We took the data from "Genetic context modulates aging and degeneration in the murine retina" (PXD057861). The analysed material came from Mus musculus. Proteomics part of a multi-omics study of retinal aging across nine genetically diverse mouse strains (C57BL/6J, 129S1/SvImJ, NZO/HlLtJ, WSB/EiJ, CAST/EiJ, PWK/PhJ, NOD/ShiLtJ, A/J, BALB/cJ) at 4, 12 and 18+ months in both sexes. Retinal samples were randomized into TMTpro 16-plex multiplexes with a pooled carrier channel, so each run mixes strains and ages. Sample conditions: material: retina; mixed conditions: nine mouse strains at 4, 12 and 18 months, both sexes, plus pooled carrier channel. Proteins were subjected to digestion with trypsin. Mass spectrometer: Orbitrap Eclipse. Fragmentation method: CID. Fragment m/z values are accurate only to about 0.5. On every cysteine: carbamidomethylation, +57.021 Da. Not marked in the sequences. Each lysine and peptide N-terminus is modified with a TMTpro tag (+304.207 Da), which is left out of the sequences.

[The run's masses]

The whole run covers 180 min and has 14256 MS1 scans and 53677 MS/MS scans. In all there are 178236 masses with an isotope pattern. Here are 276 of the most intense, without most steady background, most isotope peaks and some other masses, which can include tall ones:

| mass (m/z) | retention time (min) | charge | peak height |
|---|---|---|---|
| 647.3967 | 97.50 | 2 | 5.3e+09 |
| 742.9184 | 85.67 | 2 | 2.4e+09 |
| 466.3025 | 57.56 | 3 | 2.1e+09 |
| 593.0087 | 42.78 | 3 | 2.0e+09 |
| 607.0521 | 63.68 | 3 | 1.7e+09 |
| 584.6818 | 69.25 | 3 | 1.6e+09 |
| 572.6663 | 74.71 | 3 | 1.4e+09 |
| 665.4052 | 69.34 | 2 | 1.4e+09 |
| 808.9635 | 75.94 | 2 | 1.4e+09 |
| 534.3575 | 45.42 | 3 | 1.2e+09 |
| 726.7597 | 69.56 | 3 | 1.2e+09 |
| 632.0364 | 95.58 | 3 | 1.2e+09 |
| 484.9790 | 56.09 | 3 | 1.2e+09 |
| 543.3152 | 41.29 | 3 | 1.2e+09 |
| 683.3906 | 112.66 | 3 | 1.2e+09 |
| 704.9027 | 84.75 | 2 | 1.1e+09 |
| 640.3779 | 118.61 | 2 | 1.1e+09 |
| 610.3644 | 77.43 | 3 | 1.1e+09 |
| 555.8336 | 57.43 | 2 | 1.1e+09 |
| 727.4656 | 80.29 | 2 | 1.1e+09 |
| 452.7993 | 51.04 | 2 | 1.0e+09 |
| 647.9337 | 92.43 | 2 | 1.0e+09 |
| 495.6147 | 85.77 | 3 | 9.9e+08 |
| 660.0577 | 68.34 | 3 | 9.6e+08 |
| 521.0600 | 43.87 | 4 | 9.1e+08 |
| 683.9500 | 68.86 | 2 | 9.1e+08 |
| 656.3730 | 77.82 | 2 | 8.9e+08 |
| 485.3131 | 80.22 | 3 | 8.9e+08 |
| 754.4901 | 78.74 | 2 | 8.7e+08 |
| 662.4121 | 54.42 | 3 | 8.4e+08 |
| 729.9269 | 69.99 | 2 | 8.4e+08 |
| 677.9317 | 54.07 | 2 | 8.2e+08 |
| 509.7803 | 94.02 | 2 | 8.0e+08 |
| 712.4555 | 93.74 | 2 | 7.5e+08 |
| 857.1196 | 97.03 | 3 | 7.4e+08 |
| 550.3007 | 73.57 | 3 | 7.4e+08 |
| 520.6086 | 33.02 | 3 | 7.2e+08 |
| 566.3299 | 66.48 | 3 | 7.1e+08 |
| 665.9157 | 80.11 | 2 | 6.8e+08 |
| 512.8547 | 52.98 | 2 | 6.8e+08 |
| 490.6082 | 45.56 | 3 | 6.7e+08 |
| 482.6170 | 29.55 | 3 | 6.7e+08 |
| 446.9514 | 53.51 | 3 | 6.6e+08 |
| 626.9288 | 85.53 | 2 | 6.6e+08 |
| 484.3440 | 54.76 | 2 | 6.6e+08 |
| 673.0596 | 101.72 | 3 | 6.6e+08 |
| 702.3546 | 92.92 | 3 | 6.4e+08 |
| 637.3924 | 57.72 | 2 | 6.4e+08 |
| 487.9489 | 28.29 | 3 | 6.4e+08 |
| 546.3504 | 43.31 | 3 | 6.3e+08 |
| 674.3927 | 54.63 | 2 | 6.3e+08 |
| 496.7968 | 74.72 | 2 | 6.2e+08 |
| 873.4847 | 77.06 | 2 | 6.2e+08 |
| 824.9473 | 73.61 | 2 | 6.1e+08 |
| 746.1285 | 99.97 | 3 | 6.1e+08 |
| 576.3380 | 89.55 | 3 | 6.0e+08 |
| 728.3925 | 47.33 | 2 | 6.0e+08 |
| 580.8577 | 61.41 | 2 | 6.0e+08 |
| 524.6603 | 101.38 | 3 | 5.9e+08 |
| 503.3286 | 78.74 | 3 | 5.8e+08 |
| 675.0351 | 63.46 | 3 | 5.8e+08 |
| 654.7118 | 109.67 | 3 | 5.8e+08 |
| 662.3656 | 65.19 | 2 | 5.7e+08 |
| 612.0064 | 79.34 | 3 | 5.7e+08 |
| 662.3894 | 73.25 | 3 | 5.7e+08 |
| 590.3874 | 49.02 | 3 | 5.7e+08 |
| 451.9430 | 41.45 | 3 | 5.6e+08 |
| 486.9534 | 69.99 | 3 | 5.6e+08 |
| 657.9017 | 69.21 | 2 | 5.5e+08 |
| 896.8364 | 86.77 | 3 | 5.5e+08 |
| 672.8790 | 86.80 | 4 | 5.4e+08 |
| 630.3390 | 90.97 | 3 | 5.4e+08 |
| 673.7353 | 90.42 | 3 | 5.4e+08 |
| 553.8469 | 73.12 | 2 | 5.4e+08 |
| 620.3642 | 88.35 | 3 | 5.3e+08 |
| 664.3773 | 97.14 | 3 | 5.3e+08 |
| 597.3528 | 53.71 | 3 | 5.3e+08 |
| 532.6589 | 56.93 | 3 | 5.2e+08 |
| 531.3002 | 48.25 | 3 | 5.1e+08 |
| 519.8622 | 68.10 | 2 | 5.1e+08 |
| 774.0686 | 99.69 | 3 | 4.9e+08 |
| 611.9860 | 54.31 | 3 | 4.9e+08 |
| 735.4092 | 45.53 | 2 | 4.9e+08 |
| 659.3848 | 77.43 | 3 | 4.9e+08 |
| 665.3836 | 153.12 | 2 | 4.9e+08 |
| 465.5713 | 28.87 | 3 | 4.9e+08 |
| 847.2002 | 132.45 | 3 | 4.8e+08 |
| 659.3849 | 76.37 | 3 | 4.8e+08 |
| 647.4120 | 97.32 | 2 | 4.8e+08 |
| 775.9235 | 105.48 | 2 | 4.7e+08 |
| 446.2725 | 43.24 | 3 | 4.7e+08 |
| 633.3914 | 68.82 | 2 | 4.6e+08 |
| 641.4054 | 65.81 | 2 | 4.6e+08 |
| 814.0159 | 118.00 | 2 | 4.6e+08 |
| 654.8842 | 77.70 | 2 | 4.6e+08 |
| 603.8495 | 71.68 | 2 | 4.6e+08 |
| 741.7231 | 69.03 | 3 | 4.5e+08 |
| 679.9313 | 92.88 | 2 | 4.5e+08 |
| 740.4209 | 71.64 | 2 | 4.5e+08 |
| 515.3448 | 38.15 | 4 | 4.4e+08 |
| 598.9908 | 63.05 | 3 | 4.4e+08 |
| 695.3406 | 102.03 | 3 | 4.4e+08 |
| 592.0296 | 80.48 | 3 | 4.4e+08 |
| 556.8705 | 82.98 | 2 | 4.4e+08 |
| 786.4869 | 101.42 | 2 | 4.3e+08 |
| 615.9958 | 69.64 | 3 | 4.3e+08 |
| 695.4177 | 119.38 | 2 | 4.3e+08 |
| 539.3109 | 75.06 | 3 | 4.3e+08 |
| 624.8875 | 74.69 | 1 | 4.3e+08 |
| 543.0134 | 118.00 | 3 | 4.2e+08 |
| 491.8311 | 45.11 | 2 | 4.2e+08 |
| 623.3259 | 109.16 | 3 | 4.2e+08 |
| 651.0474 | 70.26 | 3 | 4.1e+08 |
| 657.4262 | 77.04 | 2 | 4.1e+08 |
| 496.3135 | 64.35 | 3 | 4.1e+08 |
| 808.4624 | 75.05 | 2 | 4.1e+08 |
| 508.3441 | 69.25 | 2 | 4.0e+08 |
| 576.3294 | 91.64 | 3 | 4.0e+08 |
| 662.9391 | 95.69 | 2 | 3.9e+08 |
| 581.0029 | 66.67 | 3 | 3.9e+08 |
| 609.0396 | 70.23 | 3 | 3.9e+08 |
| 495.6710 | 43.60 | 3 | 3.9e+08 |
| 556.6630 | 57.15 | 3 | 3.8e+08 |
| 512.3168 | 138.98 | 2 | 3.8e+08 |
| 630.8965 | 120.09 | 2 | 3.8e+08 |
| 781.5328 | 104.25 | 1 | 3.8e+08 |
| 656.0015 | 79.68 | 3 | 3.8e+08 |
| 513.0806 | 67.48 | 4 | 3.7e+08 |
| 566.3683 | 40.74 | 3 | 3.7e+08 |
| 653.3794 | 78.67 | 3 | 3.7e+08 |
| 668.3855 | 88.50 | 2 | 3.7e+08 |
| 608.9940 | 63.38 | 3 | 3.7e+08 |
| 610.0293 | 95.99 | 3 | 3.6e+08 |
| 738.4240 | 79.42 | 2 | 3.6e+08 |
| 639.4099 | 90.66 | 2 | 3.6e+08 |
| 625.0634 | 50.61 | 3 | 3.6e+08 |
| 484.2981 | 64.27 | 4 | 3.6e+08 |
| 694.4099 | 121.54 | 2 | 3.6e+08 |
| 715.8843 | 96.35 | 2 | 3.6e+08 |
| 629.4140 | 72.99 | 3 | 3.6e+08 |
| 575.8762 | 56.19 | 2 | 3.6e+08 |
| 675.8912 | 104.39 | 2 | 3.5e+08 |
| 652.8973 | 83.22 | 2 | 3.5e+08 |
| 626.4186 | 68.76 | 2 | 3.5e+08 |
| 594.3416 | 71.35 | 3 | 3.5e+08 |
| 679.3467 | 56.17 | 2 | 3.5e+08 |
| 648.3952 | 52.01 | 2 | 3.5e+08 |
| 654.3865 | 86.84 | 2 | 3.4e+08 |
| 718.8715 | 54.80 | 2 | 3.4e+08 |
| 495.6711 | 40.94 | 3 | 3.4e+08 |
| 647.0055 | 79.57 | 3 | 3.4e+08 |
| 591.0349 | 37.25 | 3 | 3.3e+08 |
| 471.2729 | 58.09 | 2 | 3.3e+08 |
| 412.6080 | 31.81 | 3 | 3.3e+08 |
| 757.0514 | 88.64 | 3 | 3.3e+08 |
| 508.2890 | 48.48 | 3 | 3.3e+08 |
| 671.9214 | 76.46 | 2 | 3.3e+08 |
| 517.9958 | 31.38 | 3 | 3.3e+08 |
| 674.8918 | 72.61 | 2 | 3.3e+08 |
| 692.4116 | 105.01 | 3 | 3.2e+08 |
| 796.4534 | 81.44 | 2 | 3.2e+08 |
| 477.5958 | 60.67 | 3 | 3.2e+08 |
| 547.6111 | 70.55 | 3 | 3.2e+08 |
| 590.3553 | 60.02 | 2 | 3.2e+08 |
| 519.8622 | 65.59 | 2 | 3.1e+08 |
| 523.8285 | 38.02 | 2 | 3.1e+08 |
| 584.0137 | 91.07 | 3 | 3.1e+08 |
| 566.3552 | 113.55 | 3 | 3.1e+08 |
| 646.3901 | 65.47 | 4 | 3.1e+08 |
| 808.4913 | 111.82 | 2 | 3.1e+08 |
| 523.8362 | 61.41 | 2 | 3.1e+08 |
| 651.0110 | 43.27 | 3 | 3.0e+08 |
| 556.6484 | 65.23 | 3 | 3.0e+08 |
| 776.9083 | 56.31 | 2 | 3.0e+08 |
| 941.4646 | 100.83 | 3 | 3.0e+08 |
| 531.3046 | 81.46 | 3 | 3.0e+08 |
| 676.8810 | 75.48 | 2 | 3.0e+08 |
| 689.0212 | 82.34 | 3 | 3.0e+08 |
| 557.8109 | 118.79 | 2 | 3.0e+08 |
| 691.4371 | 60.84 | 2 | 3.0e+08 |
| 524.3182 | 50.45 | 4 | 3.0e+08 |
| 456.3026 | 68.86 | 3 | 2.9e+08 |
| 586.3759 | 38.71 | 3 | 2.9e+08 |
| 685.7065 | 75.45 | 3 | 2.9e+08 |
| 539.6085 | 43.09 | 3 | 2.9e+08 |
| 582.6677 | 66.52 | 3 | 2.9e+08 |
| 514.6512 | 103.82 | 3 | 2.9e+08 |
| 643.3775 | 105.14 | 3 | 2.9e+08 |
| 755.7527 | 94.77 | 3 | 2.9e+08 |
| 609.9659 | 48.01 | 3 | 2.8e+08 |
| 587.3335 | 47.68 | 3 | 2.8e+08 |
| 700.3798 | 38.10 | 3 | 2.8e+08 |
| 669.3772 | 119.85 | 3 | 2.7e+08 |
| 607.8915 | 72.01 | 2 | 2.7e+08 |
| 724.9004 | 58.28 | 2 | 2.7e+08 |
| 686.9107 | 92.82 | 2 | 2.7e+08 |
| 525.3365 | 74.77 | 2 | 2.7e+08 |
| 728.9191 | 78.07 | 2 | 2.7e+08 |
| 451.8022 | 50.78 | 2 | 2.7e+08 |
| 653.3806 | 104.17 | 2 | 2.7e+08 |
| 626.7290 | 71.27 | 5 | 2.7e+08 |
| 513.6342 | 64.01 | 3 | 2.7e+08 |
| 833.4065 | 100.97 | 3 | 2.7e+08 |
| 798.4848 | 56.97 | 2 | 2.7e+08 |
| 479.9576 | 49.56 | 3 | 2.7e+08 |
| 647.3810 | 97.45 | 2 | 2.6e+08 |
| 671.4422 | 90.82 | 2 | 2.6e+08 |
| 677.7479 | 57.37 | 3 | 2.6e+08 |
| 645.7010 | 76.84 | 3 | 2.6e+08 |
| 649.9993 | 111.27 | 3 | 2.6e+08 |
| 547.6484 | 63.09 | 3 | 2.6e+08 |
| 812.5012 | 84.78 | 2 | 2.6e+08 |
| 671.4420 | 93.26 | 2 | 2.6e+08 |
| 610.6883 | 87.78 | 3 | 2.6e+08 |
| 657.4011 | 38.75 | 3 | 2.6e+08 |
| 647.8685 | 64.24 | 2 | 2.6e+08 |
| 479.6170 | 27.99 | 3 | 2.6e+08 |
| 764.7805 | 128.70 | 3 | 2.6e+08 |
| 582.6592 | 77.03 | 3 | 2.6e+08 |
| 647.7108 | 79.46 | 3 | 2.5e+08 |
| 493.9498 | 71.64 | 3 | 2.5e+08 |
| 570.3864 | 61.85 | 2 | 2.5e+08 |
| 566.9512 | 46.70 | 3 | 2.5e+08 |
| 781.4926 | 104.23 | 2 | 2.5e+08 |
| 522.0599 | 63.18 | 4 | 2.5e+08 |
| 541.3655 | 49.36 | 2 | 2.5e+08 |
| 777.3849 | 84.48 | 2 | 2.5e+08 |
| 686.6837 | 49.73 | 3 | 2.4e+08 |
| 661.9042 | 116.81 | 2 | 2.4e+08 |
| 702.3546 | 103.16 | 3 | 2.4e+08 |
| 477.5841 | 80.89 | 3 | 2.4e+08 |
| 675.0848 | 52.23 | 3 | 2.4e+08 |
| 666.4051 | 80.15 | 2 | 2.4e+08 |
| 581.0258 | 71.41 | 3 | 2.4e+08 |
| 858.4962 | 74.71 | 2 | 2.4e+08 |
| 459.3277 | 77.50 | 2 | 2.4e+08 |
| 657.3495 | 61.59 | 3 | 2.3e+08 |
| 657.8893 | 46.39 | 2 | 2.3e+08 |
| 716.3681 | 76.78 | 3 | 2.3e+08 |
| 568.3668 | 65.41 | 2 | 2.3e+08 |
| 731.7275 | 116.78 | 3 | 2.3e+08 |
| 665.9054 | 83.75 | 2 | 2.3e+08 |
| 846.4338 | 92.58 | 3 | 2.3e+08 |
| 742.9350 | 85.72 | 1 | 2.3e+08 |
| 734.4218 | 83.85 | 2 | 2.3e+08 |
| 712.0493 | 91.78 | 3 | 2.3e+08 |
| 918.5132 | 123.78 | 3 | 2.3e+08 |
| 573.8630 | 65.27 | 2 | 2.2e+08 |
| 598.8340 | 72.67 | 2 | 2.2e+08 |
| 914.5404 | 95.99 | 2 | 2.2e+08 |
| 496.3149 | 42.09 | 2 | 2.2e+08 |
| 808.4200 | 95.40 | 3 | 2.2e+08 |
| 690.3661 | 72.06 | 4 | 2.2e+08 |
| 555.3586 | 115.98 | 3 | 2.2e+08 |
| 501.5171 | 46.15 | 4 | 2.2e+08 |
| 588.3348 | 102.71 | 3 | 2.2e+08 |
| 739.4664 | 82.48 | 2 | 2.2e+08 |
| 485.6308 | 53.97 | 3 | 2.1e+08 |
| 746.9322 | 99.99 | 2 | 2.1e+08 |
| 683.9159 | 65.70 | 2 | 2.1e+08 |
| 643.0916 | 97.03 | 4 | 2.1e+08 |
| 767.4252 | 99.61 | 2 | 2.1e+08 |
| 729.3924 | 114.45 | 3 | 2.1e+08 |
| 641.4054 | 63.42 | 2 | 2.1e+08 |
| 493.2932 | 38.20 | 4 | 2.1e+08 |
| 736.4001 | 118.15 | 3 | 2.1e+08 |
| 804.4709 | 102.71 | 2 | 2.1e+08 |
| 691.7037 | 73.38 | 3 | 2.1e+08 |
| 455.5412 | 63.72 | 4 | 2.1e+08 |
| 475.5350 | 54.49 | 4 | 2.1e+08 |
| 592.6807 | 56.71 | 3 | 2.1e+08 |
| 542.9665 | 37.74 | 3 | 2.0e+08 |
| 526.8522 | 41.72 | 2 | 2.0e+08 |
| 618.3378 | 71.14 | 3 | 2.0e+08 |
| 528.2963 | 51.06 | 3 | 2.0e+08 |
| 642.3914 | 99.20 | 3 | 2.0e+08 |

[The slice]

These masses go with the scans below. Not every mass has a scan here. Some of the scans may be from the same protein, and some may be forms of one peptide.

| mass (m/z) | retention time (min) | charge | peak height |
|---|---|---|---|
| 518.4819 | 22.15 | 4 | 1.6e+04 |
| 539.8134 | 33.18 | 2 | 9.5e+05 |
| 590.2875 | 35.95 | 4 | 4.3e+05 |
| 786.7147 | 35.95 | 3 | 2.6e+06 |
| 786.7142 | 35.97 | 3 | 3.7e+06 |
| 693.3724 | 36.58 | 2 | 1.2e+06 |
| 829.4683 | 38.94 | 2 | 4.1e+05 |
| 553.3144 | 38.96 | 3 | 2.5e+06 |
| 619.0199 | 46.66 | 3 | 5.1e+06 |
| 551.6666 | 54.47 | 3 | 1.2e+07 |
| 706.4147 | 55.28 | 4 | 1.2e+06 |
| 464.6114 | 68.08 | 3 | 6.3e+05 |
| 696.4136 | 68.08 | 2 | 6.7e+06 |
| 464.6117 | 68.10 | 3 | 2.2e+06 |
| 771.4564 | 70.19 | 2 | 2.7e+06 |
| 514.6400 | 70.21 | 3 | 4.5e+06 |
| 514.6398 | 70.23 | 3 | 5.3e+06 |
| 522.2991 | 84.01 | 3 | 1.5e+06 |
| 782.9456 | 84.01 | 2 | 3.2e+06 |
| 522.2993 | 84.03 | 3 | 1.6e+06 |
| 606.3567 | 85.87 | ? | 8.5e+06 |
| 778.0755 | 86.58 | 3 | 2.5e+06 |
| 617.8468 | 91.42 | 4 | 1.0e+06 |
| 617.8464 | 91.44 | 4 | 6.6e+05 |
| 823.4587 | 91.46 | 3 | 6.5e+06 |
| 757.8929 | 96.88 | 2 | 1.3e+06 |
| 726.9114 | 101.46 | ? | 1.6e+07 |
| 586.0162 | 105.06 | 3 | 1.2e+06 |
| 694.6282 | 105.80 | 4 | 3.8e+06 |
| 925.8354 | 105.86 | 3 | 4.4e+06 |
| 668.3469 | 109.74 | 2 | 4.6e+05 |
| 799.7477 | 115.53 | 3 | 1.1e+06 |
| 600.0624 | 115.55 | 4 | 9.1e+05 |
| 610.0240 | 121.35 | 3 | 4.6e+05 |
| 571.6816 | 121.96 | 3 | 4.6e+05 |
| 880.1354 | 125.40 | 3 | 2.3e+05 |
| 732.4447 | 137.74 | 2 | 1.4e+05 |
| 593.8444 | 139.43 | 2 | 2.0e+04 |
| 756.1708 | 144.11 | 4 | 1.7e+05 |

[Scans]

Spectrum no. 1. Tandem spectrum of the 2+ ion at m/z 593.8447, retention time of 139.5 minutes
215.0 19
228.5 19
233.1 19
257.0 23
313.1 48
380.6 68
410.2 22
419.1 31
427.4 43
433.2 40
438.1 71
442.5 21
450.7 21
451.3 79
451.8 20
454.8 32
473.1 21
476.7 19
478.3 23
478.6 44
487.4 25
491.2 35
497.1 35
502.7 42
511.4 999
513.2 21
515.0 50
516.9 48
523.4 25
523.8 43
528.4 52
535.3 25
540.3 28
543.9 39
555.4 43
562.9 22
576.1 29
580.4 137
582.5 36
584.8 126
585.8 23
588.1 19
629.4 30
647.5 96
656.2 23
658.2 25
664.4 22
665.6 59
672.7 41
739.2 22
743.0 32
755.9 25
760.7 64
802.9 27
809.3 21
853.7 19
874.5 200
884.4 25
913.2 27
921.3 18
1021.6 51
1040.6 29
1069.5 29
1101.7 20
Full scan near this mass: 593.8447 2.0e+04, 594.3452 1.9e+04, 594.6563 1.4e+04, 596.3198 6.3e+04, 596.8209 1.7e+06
Annotation:
313.1: y2+ +FF
540.3: y4+ +LN
433.2: b1+ +Q
647.5: b3+ +TL
874.5: b5+ +LN
1021.6: b6+ +F
410.2: y3-NH3+
629.4: b3-H2O+
584.8: precursor-H2O++
Assignment: QTLLNFF
Confidence: firm
Protein: Protein OSCP1 (Oscp1, Q8BHW2)

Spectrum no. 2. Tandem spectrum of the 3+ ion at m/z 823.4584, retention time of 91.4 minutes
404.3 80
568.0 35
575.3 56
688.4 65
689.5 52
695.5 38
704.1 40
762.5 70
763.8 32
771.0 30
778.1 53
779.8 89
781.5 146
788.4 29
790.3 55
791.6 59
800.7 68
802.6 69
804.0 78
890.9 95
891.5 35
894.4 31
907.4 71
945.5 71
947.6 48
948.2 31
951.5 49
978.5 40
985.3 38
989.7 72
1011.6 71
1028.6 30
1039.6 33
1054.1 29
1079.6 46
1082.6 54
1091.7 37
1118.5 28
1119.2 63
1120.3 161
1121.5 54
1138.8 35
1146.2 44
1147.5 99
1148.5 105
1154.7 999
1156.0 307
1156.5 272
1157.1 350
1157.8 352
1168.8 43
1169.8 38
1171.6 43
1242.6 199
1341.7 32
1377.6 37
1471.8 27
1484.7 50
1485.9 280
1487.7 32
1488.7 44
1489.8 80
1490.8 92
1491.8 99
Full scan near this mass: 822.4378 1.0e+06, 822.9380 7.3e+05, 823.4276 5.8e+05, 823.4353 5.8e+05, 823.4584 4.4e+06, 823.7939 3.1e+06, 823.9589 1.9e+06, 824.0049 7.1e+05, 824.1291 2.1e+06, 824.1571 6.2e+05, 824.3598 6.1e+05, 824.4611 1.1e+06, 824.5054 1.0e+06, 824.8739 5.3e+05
Annotation:
575.3: y5+
688.4: y6+ +L
945.5: y8+ +QE
1377.6: y9+ +K
1490.8: y10+ +L
781.5: y11++ +A
989.7: y15++
1054.1: y16++ +E
907.4: b6+
978.5: b7+ +A
1091.7: b8+ +L
762.5: b9++ +K
890.9: b11++ +QE
947.6: b12++ +L
1011.6: b13++ +Q
1147.5: b16++ +GSQ
1491.8: y10+ M+1
Assignment: GESSLEALKQELQGSQR
Confidence: firm
Protein: Rootletin (Crocc, Q8CJ40)

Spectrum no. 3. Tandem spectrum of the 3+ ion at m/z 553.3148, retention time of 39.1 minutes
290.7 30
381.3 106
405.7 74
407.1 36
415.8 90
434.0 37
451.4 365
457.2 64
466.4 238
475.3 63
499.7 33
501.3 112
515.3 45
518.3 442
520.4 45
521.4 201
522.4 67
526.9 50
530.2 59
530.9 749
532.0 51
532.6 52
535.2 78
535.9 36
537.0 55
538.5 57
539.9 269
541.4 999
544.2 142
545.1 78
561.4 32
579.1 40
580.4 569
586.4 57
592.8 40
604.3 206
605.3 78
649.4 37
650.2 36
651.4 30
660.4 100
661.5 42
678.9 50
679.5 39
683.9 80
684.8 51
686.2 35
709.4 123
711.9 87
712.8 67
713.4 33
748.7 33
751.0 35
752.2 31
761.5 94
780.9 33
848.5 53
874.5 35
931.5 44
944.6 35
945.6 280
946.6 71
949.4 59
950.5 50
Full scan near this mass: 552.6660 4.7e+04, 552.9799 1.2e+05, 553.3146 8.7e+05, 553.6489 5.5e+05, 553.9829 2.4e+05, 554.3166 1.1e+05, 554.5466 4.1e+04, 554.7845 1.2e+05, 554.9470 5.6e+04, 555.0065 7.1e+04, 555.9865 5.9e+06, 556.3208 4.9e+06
Annotation:
451.4: y1+ +K
580.4: y2+ +E
709.4: y3+ +E
561.4: b2+ +QQ
660.4: b3+ +V
761.5: b4+ +T
381.3: b4++
848.5: b5+ +S
539.9: b7++ +TE
544.2: b2-NH3+
415.8: b5-H2O++
931.5: b6-H2O+
466.4: b6-H2O++
530.9: b7-H2O++
604.3: b8++ or y8-H2O++
661.5: b3+ M+1
Assignment: QQVTSTEEK
Confidence: firm
Protein: Rootletin (Crocc, Q8CJ40)

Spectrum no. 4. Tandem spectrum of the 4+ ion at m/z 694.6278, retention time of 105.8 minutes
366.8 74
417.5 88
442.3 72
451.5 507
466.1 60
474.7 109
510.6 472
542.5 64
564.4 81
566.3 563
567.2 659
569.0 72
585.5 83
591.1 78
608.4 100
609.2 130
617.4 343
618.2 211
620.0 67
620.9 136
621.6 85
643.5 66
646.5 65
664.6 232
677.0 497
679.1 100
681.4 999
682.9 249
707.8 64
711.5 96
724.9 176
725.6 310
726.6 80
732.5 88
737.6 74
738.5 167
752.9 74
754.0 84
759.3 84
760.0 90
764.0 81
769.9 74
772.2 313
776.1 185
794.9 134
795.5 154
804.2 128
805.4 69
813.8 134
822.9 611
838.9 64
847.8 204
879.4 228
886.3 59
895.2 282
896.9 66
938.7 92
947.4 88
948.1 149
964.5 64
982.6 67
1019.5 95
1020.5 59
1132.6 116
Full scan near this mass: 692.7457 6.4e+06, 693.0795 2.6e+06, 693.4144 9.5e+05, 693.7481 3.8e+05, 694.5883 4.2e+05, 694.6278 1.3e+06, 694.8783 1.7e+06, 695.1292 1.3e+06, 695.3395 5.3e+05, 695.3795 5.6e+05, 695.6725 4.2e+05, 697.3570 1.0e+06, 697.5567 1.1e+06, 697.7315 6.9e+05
Annotation:
451.5: y1+ +K
566.3: y2+ +D
795.5: y4+ +TQ
585.5: y8++
620.9: y9++ +A
664.6: y10++ +S
707.8: y11++ +S
772.2: y12++ +Q
822.9: y13++ +T
879.4: y14++ +L
732.5: b4+
1019.5: b7+ +TDA
510.6: b7++
1132.6: b8+ +L
617.4: b9++ +T
681.4: b10++ +Q
724.9: b11++ +S
804.2: b13++ +SA
847.8: b14++ +S
947.4: b16++ +LS
794.9: b13-H2O++
895.2: b15-H2O++
938.7: b16-H2O++
1020.5: b7+ M+1
Assignment: VQSLTDALTQSSASLSSTQDK
Confidence: firm
Protein: Rootletin (Crocc, Q8CJ40)

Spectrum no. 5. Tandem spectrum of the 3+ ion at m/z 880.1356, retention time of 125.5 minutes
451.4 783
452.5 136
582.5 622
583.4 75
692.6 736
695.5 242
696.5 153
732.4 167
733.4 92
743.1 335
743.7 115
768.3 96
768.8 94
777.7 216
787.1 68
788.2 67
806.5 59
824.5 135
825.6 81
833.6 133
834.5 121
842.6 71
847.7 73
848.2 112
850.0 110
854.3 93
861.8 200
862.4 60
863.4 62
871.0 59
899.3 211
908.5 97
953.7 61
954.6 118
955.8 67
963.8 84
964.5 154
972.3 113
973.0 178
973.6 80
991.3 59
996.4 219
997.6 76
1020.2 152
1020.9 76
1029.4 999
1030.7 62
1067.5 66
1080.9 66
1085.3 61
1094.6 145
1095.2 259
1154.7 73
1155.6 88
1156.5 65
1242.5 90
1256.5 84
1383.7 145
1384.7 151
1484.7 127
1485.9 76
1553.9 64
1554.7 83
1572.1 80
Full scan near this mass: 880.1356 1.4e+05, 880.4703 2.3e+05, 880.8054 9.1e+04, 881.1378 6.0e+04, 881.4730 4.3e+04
Annotation:
451.4: y1+ +K
582.5: y2+ +M
695.5: y3+ +L
824.5: y4+ +E
1067.5: y6+ +WG
1154.7: y7+ +S
732.4: b5+
833.6: b6+ +T
996.4: b7+ +Y
1383.7: b10+ +CNL
692.6: b10++
1484.7: b11+ +T
743.1: b11++
908.5: b14++ +SWG
972.3: b15++ +E
1029.4: b16++ +L
1094.6: b17++ +M
806.5: y4-H2O+
863.4: y5-H2O+
1553.9: b12-H2O+
777.7: b12-H2O++
1020.2: b16-H2O++
452.5: y1+ M+1
583.4: y2+ M+1
733.4: b5+ M+1
825.6: y4+ M+1
1384.7: b10+ M+1
1485.9: b11+ M+1
Assignment: TGGVLTYCNLTSWGELMK
Confidence: firm
Protein: Guanidinoacetate N-methyltransferase (Gamt, O35969)

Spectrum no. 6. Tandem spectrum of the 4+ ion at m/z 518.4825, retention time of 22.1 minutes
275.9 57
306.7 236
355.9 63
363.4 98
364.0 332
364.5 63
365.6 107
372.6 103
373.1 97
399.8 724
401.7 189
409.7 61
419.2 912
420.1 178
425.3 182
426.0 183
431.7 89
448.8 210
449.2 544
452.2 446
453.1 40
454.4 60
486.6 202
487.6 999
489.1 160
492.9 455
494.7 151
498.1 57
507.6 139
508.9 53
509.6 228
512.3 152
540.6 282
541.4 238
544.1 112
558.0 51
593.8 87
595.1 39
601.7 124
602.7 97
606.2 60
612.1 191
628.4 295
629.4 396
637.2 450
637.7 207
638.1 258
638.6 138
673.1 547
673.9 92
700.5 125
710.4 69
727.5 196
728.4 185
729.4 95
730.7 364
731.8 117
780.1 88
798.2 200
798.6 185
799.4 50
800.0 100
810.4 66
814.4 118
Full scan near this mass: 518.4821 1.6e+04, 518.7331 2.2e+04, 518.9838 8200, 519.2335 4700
Annotation:
452.2: y3+ +YNR
612.1: y4+ +C
798.2: y6+ +AD
399.8: y6++
601.7: b8++
637.2: b9++ +A
673.1: b10++ +A
449.2: b10+++
730.7: b11++ +D
487.6: b11+++
810.4: b12++ +C
364.0: a1+ or y5++
453.1: y3+ M+1
Assignment: STHTHSCSAADCYNR
Confidence: firm
Protein: Shiftless antiviral inhibitor of ribosomal frameshifting protein homolog (Shfl, Q8CAK3)

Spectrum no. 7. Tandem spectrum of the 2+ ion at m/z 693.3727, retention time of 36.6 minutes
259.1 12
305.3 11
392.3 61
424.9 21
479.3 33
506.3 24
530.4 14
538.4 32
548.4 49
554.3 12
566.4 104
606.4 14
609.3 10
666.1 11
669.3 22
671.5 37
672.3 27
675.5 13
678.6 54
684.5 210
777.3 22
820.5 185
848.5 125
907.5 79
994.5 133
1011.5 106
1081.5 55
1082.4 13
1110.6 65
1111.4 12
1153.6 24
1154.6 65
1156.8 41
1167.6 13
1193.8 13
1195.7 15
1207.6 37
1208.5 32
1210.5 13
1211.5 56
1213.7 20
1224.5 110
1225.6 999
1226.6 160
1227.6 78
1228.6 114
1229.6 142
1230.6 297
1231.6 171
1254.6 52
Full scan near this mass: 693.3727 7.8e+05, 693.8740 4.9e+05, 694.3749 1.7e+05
Annotation: -
Assignment: not identified

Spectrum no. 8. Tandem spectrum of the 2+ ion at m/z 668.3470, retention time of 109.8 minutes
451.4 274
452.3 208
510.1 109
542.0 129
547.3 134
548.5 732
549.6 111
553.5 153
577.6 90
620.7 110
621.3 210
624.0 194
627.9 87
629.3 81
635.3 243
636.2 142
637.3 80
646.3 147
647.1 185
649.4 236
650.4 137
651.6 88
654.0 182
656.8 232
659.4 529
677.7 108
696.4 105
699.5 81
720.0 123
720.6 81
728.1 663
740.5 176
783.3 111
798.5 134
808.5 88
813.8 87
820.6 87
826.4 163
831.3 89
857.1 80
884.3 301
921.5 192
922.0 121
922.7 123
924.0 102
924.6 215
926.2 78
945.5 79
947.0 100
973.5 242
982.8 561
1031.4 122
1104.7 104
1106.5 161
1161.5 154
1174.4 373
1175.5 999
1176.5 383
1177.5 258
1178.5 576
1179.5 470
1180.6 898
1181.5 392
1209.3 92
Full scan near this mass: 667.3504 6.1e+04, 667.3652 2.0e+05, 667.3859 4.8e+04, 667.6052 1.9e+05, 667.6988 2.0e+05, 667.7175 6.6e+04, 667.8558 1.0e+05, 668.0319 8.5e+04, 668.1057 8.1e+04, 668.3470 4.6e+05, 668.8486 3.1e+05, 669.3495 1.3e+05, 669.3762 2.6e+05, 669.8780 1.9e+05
Annotation:
510.1: y4+
696.4: y5+ +W
783.3: y6+ +S
884.3: y7+ +T
553.5: b2+ +FT
826.4: b4+ +SW
973.5: b5+ +F
1104.7: b6+ +M
1161.5: b7+ +G
945.5: a5+
659.4: precursor-H2O++
Assignment: FTSWFMGR
Confidence: good
Protein: B9 domain-containing protein 1 (B9d1, Q9R1S0)

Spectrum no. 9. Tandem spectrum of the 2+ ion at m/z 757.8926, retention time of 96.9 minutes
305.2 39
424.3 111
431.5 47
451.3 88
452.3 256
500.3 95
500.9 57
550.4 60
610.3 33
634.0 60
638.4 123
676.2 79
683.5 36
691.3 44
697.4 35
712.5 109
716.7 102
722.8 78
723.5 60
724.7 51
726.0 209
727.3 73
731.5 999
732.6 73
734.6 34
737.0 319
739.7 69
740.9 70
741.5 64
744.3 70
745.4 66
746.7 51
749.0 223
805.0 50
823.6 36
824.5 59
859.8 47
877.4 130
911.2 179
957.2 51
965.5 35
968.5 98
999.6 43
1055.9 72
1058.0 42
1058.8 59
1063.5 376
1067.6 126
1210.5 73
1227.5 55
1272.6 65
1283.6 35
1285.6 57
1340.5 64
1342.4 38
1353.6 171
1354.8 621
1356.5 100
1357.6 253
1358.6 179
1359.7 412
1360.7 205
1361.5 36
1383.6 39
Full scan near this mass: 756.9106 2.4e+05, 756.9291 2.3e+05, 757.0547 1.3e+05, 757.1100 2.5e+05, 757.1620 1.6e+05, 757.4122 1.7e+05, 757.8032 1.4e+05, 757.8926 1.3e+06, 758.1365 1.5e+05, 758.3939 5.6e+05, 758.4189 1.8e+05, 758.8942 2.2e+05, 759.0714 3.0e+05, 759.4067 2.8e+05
Annotation:
691.3: y6+
877.4: y8+ +DA
1063.5: y9+ +W
452.3: b1+ +F
638.4: b2+ +W
824.5: b4+ +DA
968.5: b6+ +SG
1067.6: b7+ +V
1227.5: b8+ +C
1340.5: b9+ +L
744.3: y7-H2O+
424.3: a1+
610.3: a2+
749.0: precursor-H2O++
Assignment: FWDASGVCLR
Confidence: firm
Protein: LLGL scribble cell polarity complex component 2 (Llgl2, Q3TJ91)

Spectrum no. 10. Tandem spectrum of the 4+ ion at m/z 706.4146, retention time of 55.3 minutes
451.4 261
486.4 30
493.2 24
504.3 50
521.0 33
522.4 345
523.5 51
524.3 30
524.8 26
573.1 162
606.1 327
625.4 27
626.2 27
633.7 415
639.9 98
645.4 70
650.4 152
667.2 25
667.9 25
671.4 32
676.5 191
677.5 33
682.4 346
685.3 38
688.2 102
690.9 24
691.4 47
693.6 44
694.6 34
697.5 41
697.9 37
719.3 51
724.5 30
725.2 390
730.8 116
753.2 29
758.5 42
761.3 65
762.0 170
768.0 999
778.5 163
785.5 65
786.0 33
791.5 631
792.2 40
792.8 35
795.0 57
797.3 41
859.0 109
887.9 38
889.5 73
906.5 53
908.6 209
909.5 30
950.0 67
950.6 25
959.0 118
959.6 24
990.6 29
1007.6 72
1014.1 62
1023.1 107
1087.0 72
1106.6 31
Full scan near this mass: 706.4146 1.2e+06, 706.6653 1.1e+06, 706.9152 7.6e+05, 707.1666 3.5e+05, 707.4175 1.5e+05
Annotation:
451.4: y1+ +K
522.4: y2+ +A
650.4: y3+ +Q
778.5: y4+ +Q
1007.6: y6+ +TQ
1106.6: y7+ +V
795.0: b9++
859.0: b10++ +Q
573.1: b10+++
908.6: b11++ +V
606.1: b11+++
959.0: b12++ +T
639.9: b12+++
1023.1: b13++ +Q
682.4: b13+++
725.2: b14+++ +Q
768.0: b15+++ +Q
889.5: y5-NH3+
990.6: y6-NH3+
791.5: b16+++ or y16-H2O+++
523.5: y2+ M+1
Assignment: EKGNLTHSLQVTQQQAK
Confidence: firm
Protein: Rootletin (Crocc, Q8CJ40)

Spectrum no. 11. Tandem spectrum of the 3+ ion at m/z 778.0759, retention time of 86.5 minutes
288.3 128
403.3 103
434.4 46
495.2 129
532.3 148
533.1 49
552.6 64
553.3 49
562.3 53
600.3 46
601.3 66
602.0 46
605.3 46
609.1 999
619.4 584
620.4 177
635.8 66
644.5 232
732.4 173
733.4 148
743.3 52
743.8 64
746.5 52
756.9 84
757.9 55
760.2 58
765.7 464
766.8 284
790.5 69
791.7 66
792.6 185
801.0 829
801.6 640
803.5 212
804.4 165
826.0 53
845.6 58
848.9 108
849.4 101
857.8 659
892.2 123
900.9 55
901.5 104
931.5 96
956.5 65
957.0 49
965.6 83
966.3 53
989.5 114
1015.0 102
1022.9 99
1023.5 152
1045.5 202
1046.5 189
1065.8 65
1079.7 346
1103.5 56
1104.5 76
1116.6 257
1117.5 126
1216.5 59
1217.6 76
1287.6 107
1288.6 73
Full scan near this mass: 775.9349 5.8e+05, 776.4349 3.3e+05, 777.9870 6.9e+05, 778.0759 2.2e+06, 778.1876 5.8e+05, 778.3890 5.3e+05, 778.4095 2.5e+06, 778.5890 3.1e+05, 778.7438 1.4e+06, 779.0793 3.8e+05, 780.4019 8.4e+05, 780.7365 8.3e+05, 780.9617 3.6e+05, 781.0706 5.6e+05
Annotation:
288.3: y2+ +IR
403.3: y3+ +D
532.3: y4+ +E
619.4: y5+ +S
732.4: y6+ +L
803.5: y7+ +A
931.5: y8+ +Q
1045.5: y9+ +N
1116.6: y10+ +A
434.4: b1+ +E
562.3: b2+ +Q
790.5: b4+ +LD
989.5: b6+ +QA
1103.5: b7+ +N
609.1: b8++ +L
1287.6: b9+ +A
644.5: b9++
765.7: b11++ +NQ
801.0: b12++ +A
857.8: b13++ +L
900.9: b14++ +S
965.6: b15++ +E
1023.5: b16++ +D
1079.7: b17++ +I
601.3: y5-H2O+
892.2: b14-H2O++
756.9: b11-H2O++ or b11-NH3++
620.4: y5+ M+1
1117.5: y10+ M+1
1288.6: b9+ M+1
Assignment: EQLDQANLANQALSEDIR
Confidence: firm
Protein: Rootletin (Crocc, Q8CJ40)

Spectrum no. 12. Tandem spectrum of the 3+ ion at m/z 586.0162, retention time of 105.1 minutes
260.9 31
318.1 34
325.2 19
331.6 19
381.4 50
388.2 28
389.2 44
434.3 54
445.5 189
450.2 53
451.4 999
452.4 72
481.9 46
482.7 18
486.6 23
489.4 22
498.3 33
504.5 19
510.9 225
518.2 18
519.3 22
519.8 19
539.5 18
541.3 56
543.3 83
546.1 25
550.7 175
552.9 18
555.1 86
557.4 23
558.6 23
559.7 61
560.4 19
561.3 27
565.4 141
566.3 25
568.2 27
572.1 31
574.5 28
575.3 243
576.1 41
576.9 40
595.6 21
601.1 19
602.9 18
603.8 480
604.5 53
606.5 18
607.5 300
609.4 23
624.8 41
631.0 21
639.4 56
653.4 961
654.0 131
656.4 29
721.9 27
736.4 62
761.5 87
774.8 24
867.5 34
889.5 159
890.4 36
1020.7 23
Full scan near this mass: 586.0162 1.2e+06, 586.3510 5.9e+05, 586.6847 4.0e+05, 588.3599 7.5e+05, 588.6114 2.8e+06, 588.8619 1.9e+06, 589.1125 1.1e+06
Annotation:
451.4: y1+ +K
550.7: y2+ +V
607.5: y3+ +G
736.4: y4+ +E
867.5: y5+ +M
498.3: y6++ +Q
565.4: b2+ +LF
761.5: b4+ +PV
889.5: b5+ +Q
445.5: b5++
1020.7: b6+ +M
510.9: b6++
575.3: b7++ +E
603.8: b8++ +G
653.4: b9++ +V
452.4: y1+ M+1
566.3: b2+ M+1
890.4: b5+ M+1
Assignment: LFPVQMEGVK
Confidence: firm
Protein: Mitochondrial import receptor subunit TOM40 homolog (Tomm40, Q9QYA2)

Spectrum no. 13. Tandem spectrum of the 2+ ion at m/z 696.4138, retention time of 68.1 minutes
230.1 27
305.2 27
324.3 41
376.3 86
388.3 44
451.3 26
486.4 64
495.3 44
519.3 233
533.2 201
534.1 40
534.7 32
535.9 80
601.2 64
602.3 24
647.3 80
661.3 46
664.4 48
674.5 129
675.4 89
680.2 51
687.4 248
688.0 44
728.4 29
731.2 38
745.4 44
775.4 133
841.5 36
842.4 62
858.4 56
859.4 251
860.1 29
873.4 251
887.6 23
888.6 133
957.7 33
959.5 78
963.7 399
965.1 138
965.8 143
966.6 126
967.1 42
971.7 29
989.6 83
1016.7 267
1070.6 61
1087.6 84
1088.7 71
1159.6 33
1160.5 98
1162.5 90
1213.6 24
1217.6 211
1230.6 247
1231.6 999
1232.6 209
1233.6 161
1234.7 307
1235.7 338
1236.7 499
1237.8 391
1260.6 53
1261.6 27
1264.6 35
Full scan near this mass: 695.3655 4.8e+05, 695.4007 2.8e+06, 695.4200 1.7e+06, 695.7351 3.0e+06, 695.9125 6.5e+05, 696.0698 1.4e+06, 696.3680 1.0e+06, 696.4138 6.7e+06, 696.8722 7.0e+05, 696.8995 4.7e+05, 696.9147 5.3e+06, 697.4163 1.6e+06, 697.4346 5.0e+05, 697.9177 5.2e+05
Annotation:
745.4: y6+
858.4: y7+ +L
959.5: y8+ +T
1016.7: y9+ +G
376.3: b1+ +A
647.3: b4+ +GTL
775.4: b5+ +Q
888.6: b6+ +L
989.6: b7+ +T
1217.6: b9+ +VE
486.4: y4-H2O+
728.4: y6-NH3+
841.5: y7-NH3+
971.7: b7-H2O+
1070.6: b8-H2O+
687.4: precursor-H2O++
Assignment: AGTLQLTVER
Confidence: firm
Protein: Rootletin (Crocc, Q8CJ40)

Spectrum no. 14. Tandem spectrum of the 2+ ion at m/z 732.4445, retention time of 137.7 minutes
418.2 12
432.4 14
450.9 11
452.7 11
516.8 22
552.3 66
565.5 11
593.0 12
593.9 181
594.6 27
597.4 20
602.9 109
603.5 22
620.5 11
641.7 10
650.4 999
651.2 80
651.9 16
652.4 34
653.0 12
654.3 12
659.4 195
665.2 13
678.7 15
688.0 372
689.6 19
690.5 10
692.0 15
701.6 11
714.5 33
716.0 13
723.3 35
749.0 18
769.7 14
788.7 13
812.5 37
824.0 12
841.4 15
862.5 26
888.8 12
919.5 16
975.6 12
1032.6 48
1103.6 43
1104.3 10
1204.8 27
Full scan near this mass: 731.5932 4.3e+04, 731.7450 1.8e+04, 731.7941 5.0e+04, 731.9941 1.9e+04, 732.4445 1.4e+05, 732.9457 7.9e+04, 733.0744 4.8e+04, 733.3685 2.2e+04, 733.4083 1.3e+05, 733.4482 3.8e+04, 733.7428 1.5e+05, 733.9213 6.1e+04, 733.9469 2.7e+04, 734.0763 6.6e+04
Annotation:
812.5: y9+
652.4: b3+ +IAY
862.5: b5+ +PL
1032.6: b7+ +GL
1103.6: b8+ +A
1204.8: b9+ +T
723.3: precursor-H2O++
Assignment: IAYPLGLATLGA
Confidence: good
Protein: MICOS complex subunit Mic27 (Apool, Q78IK4)

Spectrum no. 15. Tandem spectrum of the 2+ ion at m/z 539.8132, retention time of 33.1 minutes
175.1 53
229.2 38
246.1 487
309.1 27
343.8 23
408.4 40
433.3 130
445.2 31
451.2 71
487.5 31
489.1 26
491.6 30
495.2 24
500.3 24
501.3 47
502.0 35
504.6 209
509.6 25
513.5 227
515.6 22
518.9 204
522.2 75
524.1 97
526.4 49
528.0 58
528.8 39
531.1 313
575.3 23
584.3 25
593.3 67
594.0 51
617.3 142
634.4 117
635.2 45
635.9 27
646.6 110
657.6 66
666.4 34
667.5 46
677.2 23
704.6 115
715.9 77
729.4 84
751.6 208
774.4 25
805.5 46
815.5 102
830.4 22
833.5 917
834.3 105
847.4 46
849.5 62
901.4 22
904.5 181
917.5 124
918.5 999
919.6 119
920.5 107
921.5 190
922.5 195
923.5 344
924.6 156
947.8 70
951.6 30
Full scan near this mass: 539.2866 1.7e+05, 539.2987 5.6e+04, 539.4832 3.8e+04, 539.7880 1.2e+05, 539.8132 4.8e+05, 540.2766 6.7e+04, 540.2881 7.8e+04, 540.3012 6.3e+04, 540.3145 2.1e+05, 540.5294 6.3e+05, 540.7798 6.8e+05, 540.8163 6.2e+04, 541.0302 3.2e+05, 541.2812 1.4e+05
Annotation:
175.1: y1+ +R
246.1: y2+ +A
575.3: y5+ +LSE
646.6: y6+ +A
433.3: b1+ +Q
617.3: b3+ +AL
704.6: b4+ +S
833.5: b5+ +E
904.5: b6+ +A
229.2: y2-NH3+
445.2: y4-NH3+
815.5: b5-H2O+
531.1: precursor-H2O++
834.3: b5+ M+1
Assignment: QALSEAR
Confidence: good
Protein: Rootletin (Crocc, Q8CJ40) (or a close relative)

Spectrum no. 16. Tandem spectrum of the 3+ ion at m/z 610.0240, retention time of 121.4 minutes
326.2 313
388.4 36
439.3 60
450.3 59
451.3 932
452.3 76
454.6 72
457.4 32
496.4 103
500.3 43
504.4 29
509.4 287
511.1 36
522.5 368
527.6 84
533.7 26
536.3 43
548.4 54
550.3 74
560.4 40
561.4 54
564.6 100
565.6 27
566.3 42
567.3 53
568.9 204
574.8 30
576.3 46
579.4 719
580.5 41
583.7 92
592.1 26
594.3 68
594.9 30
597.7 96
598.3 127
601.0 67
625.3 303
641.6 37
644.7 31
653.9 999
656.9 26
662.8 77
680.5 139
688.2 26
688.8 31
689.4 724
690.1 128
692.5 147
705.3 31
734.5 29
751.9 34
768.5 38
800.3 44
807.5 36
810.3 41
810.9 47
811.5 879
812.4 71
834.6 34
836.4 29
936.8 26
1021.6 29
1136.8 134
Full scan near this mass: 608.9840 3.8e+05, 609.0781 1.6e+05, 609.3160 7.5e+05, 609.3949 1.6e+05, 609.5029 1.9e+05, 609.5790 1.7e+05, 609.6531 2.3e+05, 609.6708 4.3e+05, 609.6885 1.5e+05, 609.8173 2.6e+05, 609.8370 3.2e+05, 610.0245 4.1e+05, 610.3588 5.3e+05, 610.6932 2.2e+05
Annotation:
451.3: y1+ +K
522.5: y2+ +A
579.4: y3+ +G
692.5: y4+ +L
807.5: y5+ +D
509.4: y7++ +PL
574.8: y8++ +M
567.3: b2+ +DF
680.5: b3+ +I
811.5: b4+ +M
1021.6: b6+ +PL
1136.8: b7+ +D
568.9: b7++
625.3: b8++ +L
653.9: b9++ +G
689.4: b10++ +A
504.4: y2-H2O+
561.4: y3-H2O+
452.3: y1+ M+1
580.5: y3+ M+1
812.4: b4+ M+1
Assignment: DFIMPLDLGAK
Confidence: firm
Protein: D-2-hydroxyglutarate dehydrogenase, mitochondrial (D2hgdh, Q8CIM3)

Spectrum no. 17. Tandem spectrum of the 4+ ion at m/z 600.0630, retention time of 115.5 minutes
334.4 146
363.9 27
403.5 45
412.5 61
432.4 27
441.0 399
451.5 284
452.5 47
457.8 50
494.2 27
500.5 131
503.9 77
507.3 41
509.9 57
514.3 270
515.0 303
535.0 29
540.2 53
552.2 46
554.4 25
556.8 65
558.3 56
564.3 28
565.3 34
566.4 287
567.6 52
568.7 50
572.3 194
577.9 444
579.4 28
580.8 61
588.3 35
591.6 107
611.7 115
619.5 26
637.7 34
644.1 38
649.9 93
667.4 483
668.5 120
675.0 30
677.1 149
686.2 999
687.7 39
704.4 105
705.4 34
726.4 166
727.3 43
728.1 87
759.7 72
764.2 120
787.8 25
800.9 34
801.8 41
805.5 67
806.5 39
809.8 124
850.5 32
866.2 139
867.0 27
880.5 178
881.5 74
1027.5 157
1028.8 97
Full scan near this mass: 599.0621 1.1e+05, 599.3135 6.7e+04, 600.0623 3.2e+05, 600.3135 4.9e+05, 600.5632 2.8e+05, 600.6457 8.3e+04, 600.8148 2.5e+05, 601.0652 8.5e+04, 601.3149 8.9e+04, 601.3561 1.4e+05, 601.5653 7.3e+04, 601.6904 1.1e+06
Annotation:
451.5: y1+ +K
566.4: y2+ +D
667.4: y3+ +T
334.4: y3++
580.8: y7++
686.2: y9++ +PI
726.4: b3+ +FCN
880.5: b5+ +PG
441.0: b5++
1027.5: b6+ +F
514.3: b6++
619.5: b8++ +PI
728.1: b10++ +GC
809.8: b11++ +Y
866.2: b12++ +I
677.1: y9-H2O++
805.5: b4-H2O+
668.5: y3+ M+1
727.3: b3+ M+1
881.5: b5+ M+1
Assignment: FCNPGFPIGCYITDK
Confidence: firm
Protein: Transmembrane 9 superfamily member 2 (Tm9sf2, P58021)

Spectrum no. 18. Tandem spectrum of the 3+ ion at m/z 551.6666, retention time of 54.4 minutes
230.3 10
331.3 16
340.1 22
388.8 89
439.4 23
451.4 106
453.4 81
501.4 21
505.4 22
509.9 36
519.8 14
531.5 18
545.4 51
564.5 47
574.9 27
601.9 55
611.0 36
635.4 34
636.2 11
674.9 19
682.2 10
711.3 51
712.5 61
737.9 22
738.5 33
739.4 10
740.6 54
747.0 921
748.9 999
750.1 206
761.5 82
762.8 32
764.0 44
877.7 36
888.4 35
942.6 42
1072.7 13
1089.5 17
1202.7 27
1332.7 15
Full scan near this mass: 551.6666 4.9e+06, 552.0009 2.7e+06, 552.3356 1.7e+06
Annotation:
451.4: y1+ +K
564.5: y2+ +I
635.4: y3+ +A
877.7: y5+ +EL
439.4: y5++
574.9: y7++ +RD
505.4: b2+ +AE
388.8: b4++ +RD
453.4: b5++ +E
509.9: b6++ +L
545.4: b7++ +A
1202.7: b8+ +I
601.9: b8++
888.4: b5-NH3+
636.2: y3+ M+1
Assignment: AERDELAIK
Confidence: firm
Protein: Rootletin (Crocc, Q8CJ40)

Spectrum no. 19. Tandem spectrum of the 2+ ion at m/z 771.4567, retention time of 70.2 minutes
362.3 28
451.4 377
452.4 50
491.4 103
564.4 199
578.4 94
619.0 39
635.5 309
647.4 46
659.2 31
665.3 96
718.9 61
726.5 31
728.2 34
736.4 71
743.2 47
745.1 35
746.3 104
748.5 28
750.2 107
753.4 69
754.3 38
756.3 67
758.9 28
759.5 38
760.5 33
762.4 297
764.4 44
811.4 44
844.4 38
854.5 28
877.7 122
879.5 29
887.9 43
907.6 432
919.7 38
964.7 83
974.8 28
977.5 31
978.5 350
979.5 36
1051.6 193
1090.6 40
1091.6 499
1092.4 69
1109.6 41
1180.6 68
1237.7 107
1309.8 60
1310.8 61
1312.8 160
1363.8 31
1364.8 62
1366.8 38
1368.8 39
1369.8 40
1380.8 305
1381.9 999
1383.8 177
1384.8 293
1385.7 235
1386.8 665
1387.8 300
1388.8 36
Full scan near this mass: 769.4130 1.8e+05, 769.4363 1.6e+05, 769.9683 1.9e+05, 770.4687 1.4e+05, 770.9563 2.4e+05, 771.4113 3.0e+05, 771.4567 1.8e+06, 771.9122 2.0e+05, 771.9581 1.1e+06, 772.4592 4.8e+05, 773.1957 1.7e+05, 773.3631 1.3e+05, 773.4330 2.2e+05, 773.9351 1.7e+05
Against scan 2, the neutral mass is about 926.45 Da lighter. Recurring here: scan 2's b6+, b7+ and b8+. Shifted by that mass: that scan's y9+ to 451.4 (y1+ here), y10+ to 564.4 (y2+ here).
Annotation:
451.4: y1+ +K
564.4: y2+ +L
635.5: y3+ +A
764.4: y4+ +E
877.7: y5+ +L
964.7: y6+ +S
1051.6: y7+ +S
1180.6: y8+ +E
362.3: b1+ +G
491.4: b2+ +E
578.4: b3+ +S
665.3: b4+ +S
907.6: b6+ +LE
978.5: b7+ +A
1091.6: b8+ +L
647.4: b4-H2O+
879.5: a6+
762.4: precursor-H2O++
452.4: y1+ M+1
979.5: b7+ M+1
1092.4: b8+ M+1
Assignment: GESSLEALK
Confidence: firm
Protein: Rootletin (Crocc, Q8CJ40)

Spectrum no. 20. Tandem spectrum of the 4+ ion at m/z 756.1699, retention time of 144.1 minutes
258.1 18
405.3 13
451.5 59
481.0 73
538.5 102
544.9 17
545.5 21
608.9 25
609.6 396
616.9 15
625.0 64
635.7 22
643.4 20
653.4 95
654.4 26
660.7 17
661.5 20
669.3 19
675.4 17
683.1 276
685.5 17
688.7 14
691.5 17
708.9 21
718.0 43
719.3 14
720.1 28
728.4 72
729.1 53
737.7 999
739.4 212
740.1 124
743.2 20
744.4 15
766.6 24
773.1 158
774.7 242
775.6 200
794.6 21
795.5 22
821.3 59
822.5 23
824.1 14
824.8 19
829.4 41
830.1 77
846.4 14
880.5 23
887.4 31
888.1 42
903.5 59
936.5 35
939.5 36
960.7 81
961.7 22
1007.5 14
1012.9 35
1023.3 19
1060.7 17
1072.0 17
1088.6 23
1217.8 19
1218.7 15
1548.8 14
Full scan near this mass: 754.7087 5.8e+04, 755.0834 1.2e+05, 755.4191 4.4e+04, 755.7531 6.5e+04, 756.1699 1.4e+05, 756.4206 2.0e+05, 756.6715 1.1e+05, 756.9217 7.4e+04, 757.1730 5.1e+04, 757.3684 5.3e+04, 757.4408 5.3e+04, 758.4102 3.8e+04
Annotation:
451.5: y1+ +K
538.5: y2+ +S
653.4: y3+ +D
766.6: y4+ +L
625.0: y9++
737.7: y12++ +PGA
773.1: y13++ +A
661.5: b3+ +VQE
774.7: b4+ +I
960.7: b5+ +W
1088.6: b6+ +Q
1217.8: b7+ +E
609.6: b7++
683.1: b8++ +F
739.4: b9++ +L
654.4: y3+ M+1
961.7: b5+ M+1
1218.7: b7+ M+1
Assignment: VQEIWQEFLAPGAPSAINLDSK
Confidence: firm
Protein: Regulator of G-protein signaling 7 (Rgs7, O54829)

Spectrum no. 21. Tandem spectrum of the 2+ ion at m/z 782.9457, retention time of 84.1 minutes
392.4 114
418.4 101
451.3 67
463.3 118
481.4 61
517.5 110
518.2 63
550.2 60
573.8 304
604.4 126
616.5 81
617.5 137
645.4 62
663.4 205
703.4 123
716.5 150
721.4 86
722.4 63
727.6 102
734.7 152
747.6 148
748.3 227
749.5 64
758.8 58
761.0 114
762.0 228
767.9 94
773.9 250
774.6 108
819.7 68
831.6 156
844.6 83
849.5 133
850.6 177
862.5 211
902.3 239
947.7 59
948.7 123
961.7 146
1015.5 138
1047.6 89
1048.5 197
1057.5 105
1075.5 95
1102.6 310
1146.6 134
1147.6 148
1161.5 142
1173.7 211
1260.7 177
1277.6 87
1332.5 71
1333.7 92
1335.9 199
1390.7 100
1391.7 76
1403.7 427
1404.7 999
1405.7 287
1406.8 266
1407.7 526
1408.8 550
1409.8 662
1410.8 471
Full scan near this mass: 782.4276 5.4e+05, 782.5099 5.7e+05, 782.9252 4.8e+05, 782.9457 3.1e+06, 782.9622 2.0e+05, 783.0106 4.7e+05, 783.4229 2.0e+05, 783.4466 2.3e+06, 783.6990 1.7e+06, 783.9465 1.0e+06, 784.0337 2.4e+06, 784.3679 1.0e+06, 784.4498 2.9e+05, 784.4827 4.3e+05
Annotation:
604.4: y5+
703.4: y6+ +V
831.6: y7+ +Q
1015.5: y9+ +LA
1102.6: y10+ +S
1173.7: y11+ +A
392.4: b1+ +S
463.3: b2+ +A
663.4: b4+ +SL
862.5: b6+ +AQ
961.7: b7+ +V
1075.5: b8+ +N
1146.6: b9+ +A
1277.6: b10+ +M
1390.7: b11+ +L
645.4: b4-H2O+
844.6: b6-H2O+
1057.5: b8-H2O+
1260.7: b10-NH3+
1047.6: a8+
773.9: precursor-H2O++
1391.7: b11+ M+1
Assignment: SASLAQVNAMLR
Confidence: firm
Protein: Rootletin (Crocc, Q8CJ40)

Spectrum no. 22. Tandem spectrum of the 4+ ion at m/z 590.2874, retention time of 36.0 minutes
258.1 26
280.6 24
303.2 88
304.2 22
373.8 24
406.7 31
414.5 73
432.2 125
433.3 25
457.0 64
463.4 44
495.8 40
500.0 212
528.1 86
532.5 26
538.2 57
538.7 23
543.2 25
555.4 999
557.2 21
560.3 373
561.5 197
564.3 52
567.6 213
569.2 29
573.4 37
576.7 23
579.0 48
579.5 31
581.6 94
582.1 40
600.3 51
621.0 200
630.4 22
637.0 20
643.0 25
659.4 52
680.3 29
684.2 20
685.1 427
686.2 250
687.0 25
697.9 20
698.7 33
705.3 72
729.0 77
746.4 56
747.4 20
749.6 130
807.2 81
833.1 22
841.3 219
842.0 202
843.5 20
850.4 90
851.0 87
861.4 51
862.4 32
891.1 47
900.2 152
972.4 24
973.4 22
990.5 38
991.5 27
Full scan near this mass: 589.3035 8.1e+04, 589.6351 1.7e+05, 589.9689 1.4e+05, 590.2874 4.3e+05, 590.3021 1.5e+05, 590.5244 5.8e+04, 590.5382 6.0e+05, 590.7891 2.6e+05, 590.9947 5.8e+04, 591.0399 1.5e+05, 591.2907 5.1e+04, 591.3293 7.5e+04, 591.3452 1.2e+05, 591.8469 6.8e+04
Annotation:
303.2: y3+ +GAR
432.2: y4+ +E
560.3: y5+ +Q
659.4: y6+ +V
746.4: y7+ +S
861.4: y8+ +D
990.5: y9+ +E
495.8: y9++
528.1: b6++
621.0: b8++ +DA
685.1: b9++ +Q
749.6: b10++ +E
807.2: b11++ +D
850.4: b12++ +S
900.2: b13++ +V
841.3: b12-H2O++
747.4: y7+ M+1
862.4: y8+ M+1
991.5: y9+ M+1
Assignment: QHNQLEDAQEDSVQEGAR
Confidence: firm
Protein: Rootletin (Crocc, Q8CJ40)

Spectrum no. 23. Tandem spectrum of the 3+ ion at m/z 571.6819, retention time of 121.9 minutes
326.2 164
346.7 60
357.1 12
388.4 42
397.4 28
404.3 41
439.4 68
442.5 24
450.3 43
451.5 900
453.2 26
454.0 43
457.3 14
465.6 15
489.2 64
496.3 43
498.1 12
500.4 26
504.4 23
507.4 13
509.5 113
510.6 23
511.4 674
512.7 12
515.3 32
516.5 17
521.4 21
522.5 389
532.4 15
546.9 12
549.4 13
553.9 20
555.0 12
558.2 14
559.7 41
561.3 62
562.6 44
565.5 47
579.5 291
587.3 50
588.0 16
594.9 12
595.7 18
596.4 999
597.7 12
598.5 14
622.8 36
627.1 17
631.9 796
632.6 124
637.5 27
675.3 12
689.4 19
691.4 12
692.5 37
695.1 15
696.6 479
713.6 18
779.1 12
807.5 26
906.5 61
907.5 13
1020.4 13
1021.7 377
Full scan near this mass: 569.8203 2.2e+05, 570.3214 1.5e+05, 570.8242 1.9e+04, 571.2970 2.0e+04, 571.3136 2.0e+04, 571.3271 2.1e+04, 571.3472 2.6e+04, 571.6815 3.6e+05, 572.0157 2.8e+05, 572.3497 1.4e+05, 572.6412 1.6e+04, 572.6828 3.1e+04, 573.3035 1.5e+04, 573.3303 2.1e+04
Against scan 16, this peptide measures about 115.03 Da lighter. Recurring here: scan 16's y1+, y2+, y3+, y4+, y5+ and y7++. Moved by the same mass, divided by the ion's charge: scan 16's b3+ to 565.5 (b2+ here), b4+ to 696.6 (b3+ here), b6+ to 906.5 (b5+ here), b7+ to 1021.7 (b6+ here), b7++ to 511.4 (b6++ here).
Annotation:
451.5: y1+ +K
522.5: y2+ +A
579.5: y3+ +G
692.5: y4+ +L
807.5: y5+ +D
404.3: y5++
509.5: y7++ +PL
565.5: b2+ +FI
696.6: b3+ +M
906.5: b5+ +PL
454.0: b5++
1021.7: b6+ +D
511.4: b6++
596.4: b8++ +LG
562.6: y3-NH3+
631.9: b9++ or y9++
907.5: b5+ M+1
Assignment: FIMPLDLGAK
Confidence: firm
Protein: D-2-hydroxyglutarate dehydrogenase, mitochondrial (D2hgdh, Q8CIM3)

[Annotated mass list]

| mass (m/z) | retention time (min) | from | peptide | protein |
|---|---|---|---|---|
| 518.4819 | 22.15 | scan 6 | STHTHSCSAADCYNR | Shfl |
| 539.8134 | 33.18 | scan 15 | QALSEAR | Crocc (or a close relative) |
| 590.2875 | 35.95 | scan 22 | QHNQLEDAQEDSVQEGAR | Crocc |
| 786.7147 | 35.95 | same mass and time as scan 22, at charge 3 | QHNQLEDAQEDSVQEGAR | Crocc |
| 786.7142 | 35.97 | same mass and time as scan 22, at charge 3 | QHNQLEDAQEDSVQEGAR | Crocc |
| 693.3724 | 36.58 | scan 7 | unassigned | - |
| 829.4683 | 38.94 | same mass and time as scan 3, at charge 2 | QQVTSTEEK | Crocc |
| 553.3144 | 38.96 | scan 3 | QQVTSTEEK | Crocc |
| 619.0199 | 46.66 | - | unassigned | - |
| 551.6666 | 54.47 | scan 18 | AERDELAIK | Crocc |
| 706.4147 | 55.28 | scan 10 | EKGNLTHSLQVTQQQAK | Crocc |
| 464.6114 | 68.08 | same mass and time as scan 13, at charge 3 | AGTLQLTVER | Crocc |
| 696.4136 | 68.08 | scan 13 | AGTLQLTVER | Crocc |
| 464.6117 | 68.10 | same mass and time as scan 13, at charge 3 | AGTLQLTVER | Crocc |
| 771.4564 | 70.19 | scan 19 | GESSLEALK | Crocc |
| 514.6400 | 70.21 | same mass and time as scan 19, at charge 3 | GESSLEALK | Crocc |
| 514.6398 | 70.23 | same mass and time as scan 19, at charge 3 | GESSLEALK | Crocc |
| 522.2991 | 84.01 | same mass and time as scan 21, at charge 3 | SASLAQVNAMLR | Crocc |
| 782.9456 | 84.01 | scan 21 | SASLAQVNAMLR | Crocc |
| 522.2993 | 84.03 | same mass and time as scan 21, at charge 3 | SASLAQVNAMLR | Crocc |
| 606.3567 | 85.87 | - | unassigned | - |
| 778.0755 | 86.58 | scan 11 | EQLDQANLANQALSEDIR | Crocc |
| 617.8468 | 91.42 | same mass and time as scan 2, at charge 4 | GESSLEALKQELQGSQR | Crocc |
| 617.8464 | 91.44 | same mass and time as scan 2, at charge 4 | GESSLEALKQELQGSQR | Crocc |
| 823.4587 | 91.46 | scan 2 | GESSLEALKQELQGSQR | Crocc |
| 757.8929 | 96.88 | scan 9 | FWDASGVCLR | Llgl2 |
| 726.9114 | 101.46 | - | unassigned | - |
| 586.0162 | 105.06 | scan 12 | LFPVQMEGVK | Tomm40 |
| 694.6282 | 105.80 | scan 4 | VQSLTDALTQSSASLSSTQDK | Crocc |
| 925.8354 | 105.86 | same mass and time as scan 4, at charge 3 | VQSLTDALTQSSASLSSTQDK | Crocc |
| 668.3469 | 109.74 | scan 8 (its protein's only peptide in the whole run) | FTSWFMGR | B9d1 (rests on one peptide) |
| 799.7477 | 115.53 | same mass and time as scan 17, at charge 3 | FCNPGFPIGCYITDK | Tm9sf2 |
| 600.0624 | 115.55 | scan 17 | FCNPGFPIGCYITDK | Tm9sf2 |
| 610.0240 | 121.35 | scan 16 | DFIMPLDLGAK | D2hgdh |
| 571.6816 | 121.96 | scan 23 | FIMPLDLGAK | D2hgdh |
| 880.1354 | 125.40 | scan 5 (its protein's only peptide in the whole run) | TGGVLTYCNLTSWGELMK | Gamt (rests on one peptide) |
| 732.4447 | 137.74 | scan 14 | IAYPLGLATLGA | Apool |
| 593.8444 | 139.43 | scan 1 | QTLLNFF | Oscp1 |
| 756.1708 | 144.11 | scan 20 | VQEIWQEFLAPGAPSAINLDSK | Rgs7 |

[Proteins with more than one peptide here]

- Scans 2, 3, 4, 10, 11, 13, 15, 18, 19, 21 and 22: 11 peptides of Rootletin (Crocc, Q8CJ40). These scans cover residues 104-112, 231-260, 605-621, 640-657, 954-962, 1335-1351, 1693-1702, 1721-1741 and 1768-1774 of its 2009 residues. 1 of the peptides could also come from a close relative.
- Scans 16 and 23: 2 peptides of D-2-hydroxyglutarate dehydrogenase, mitochondrial (D2hgdh, Q8CIM3). These scans cover residues 199-209 of its 535 residues.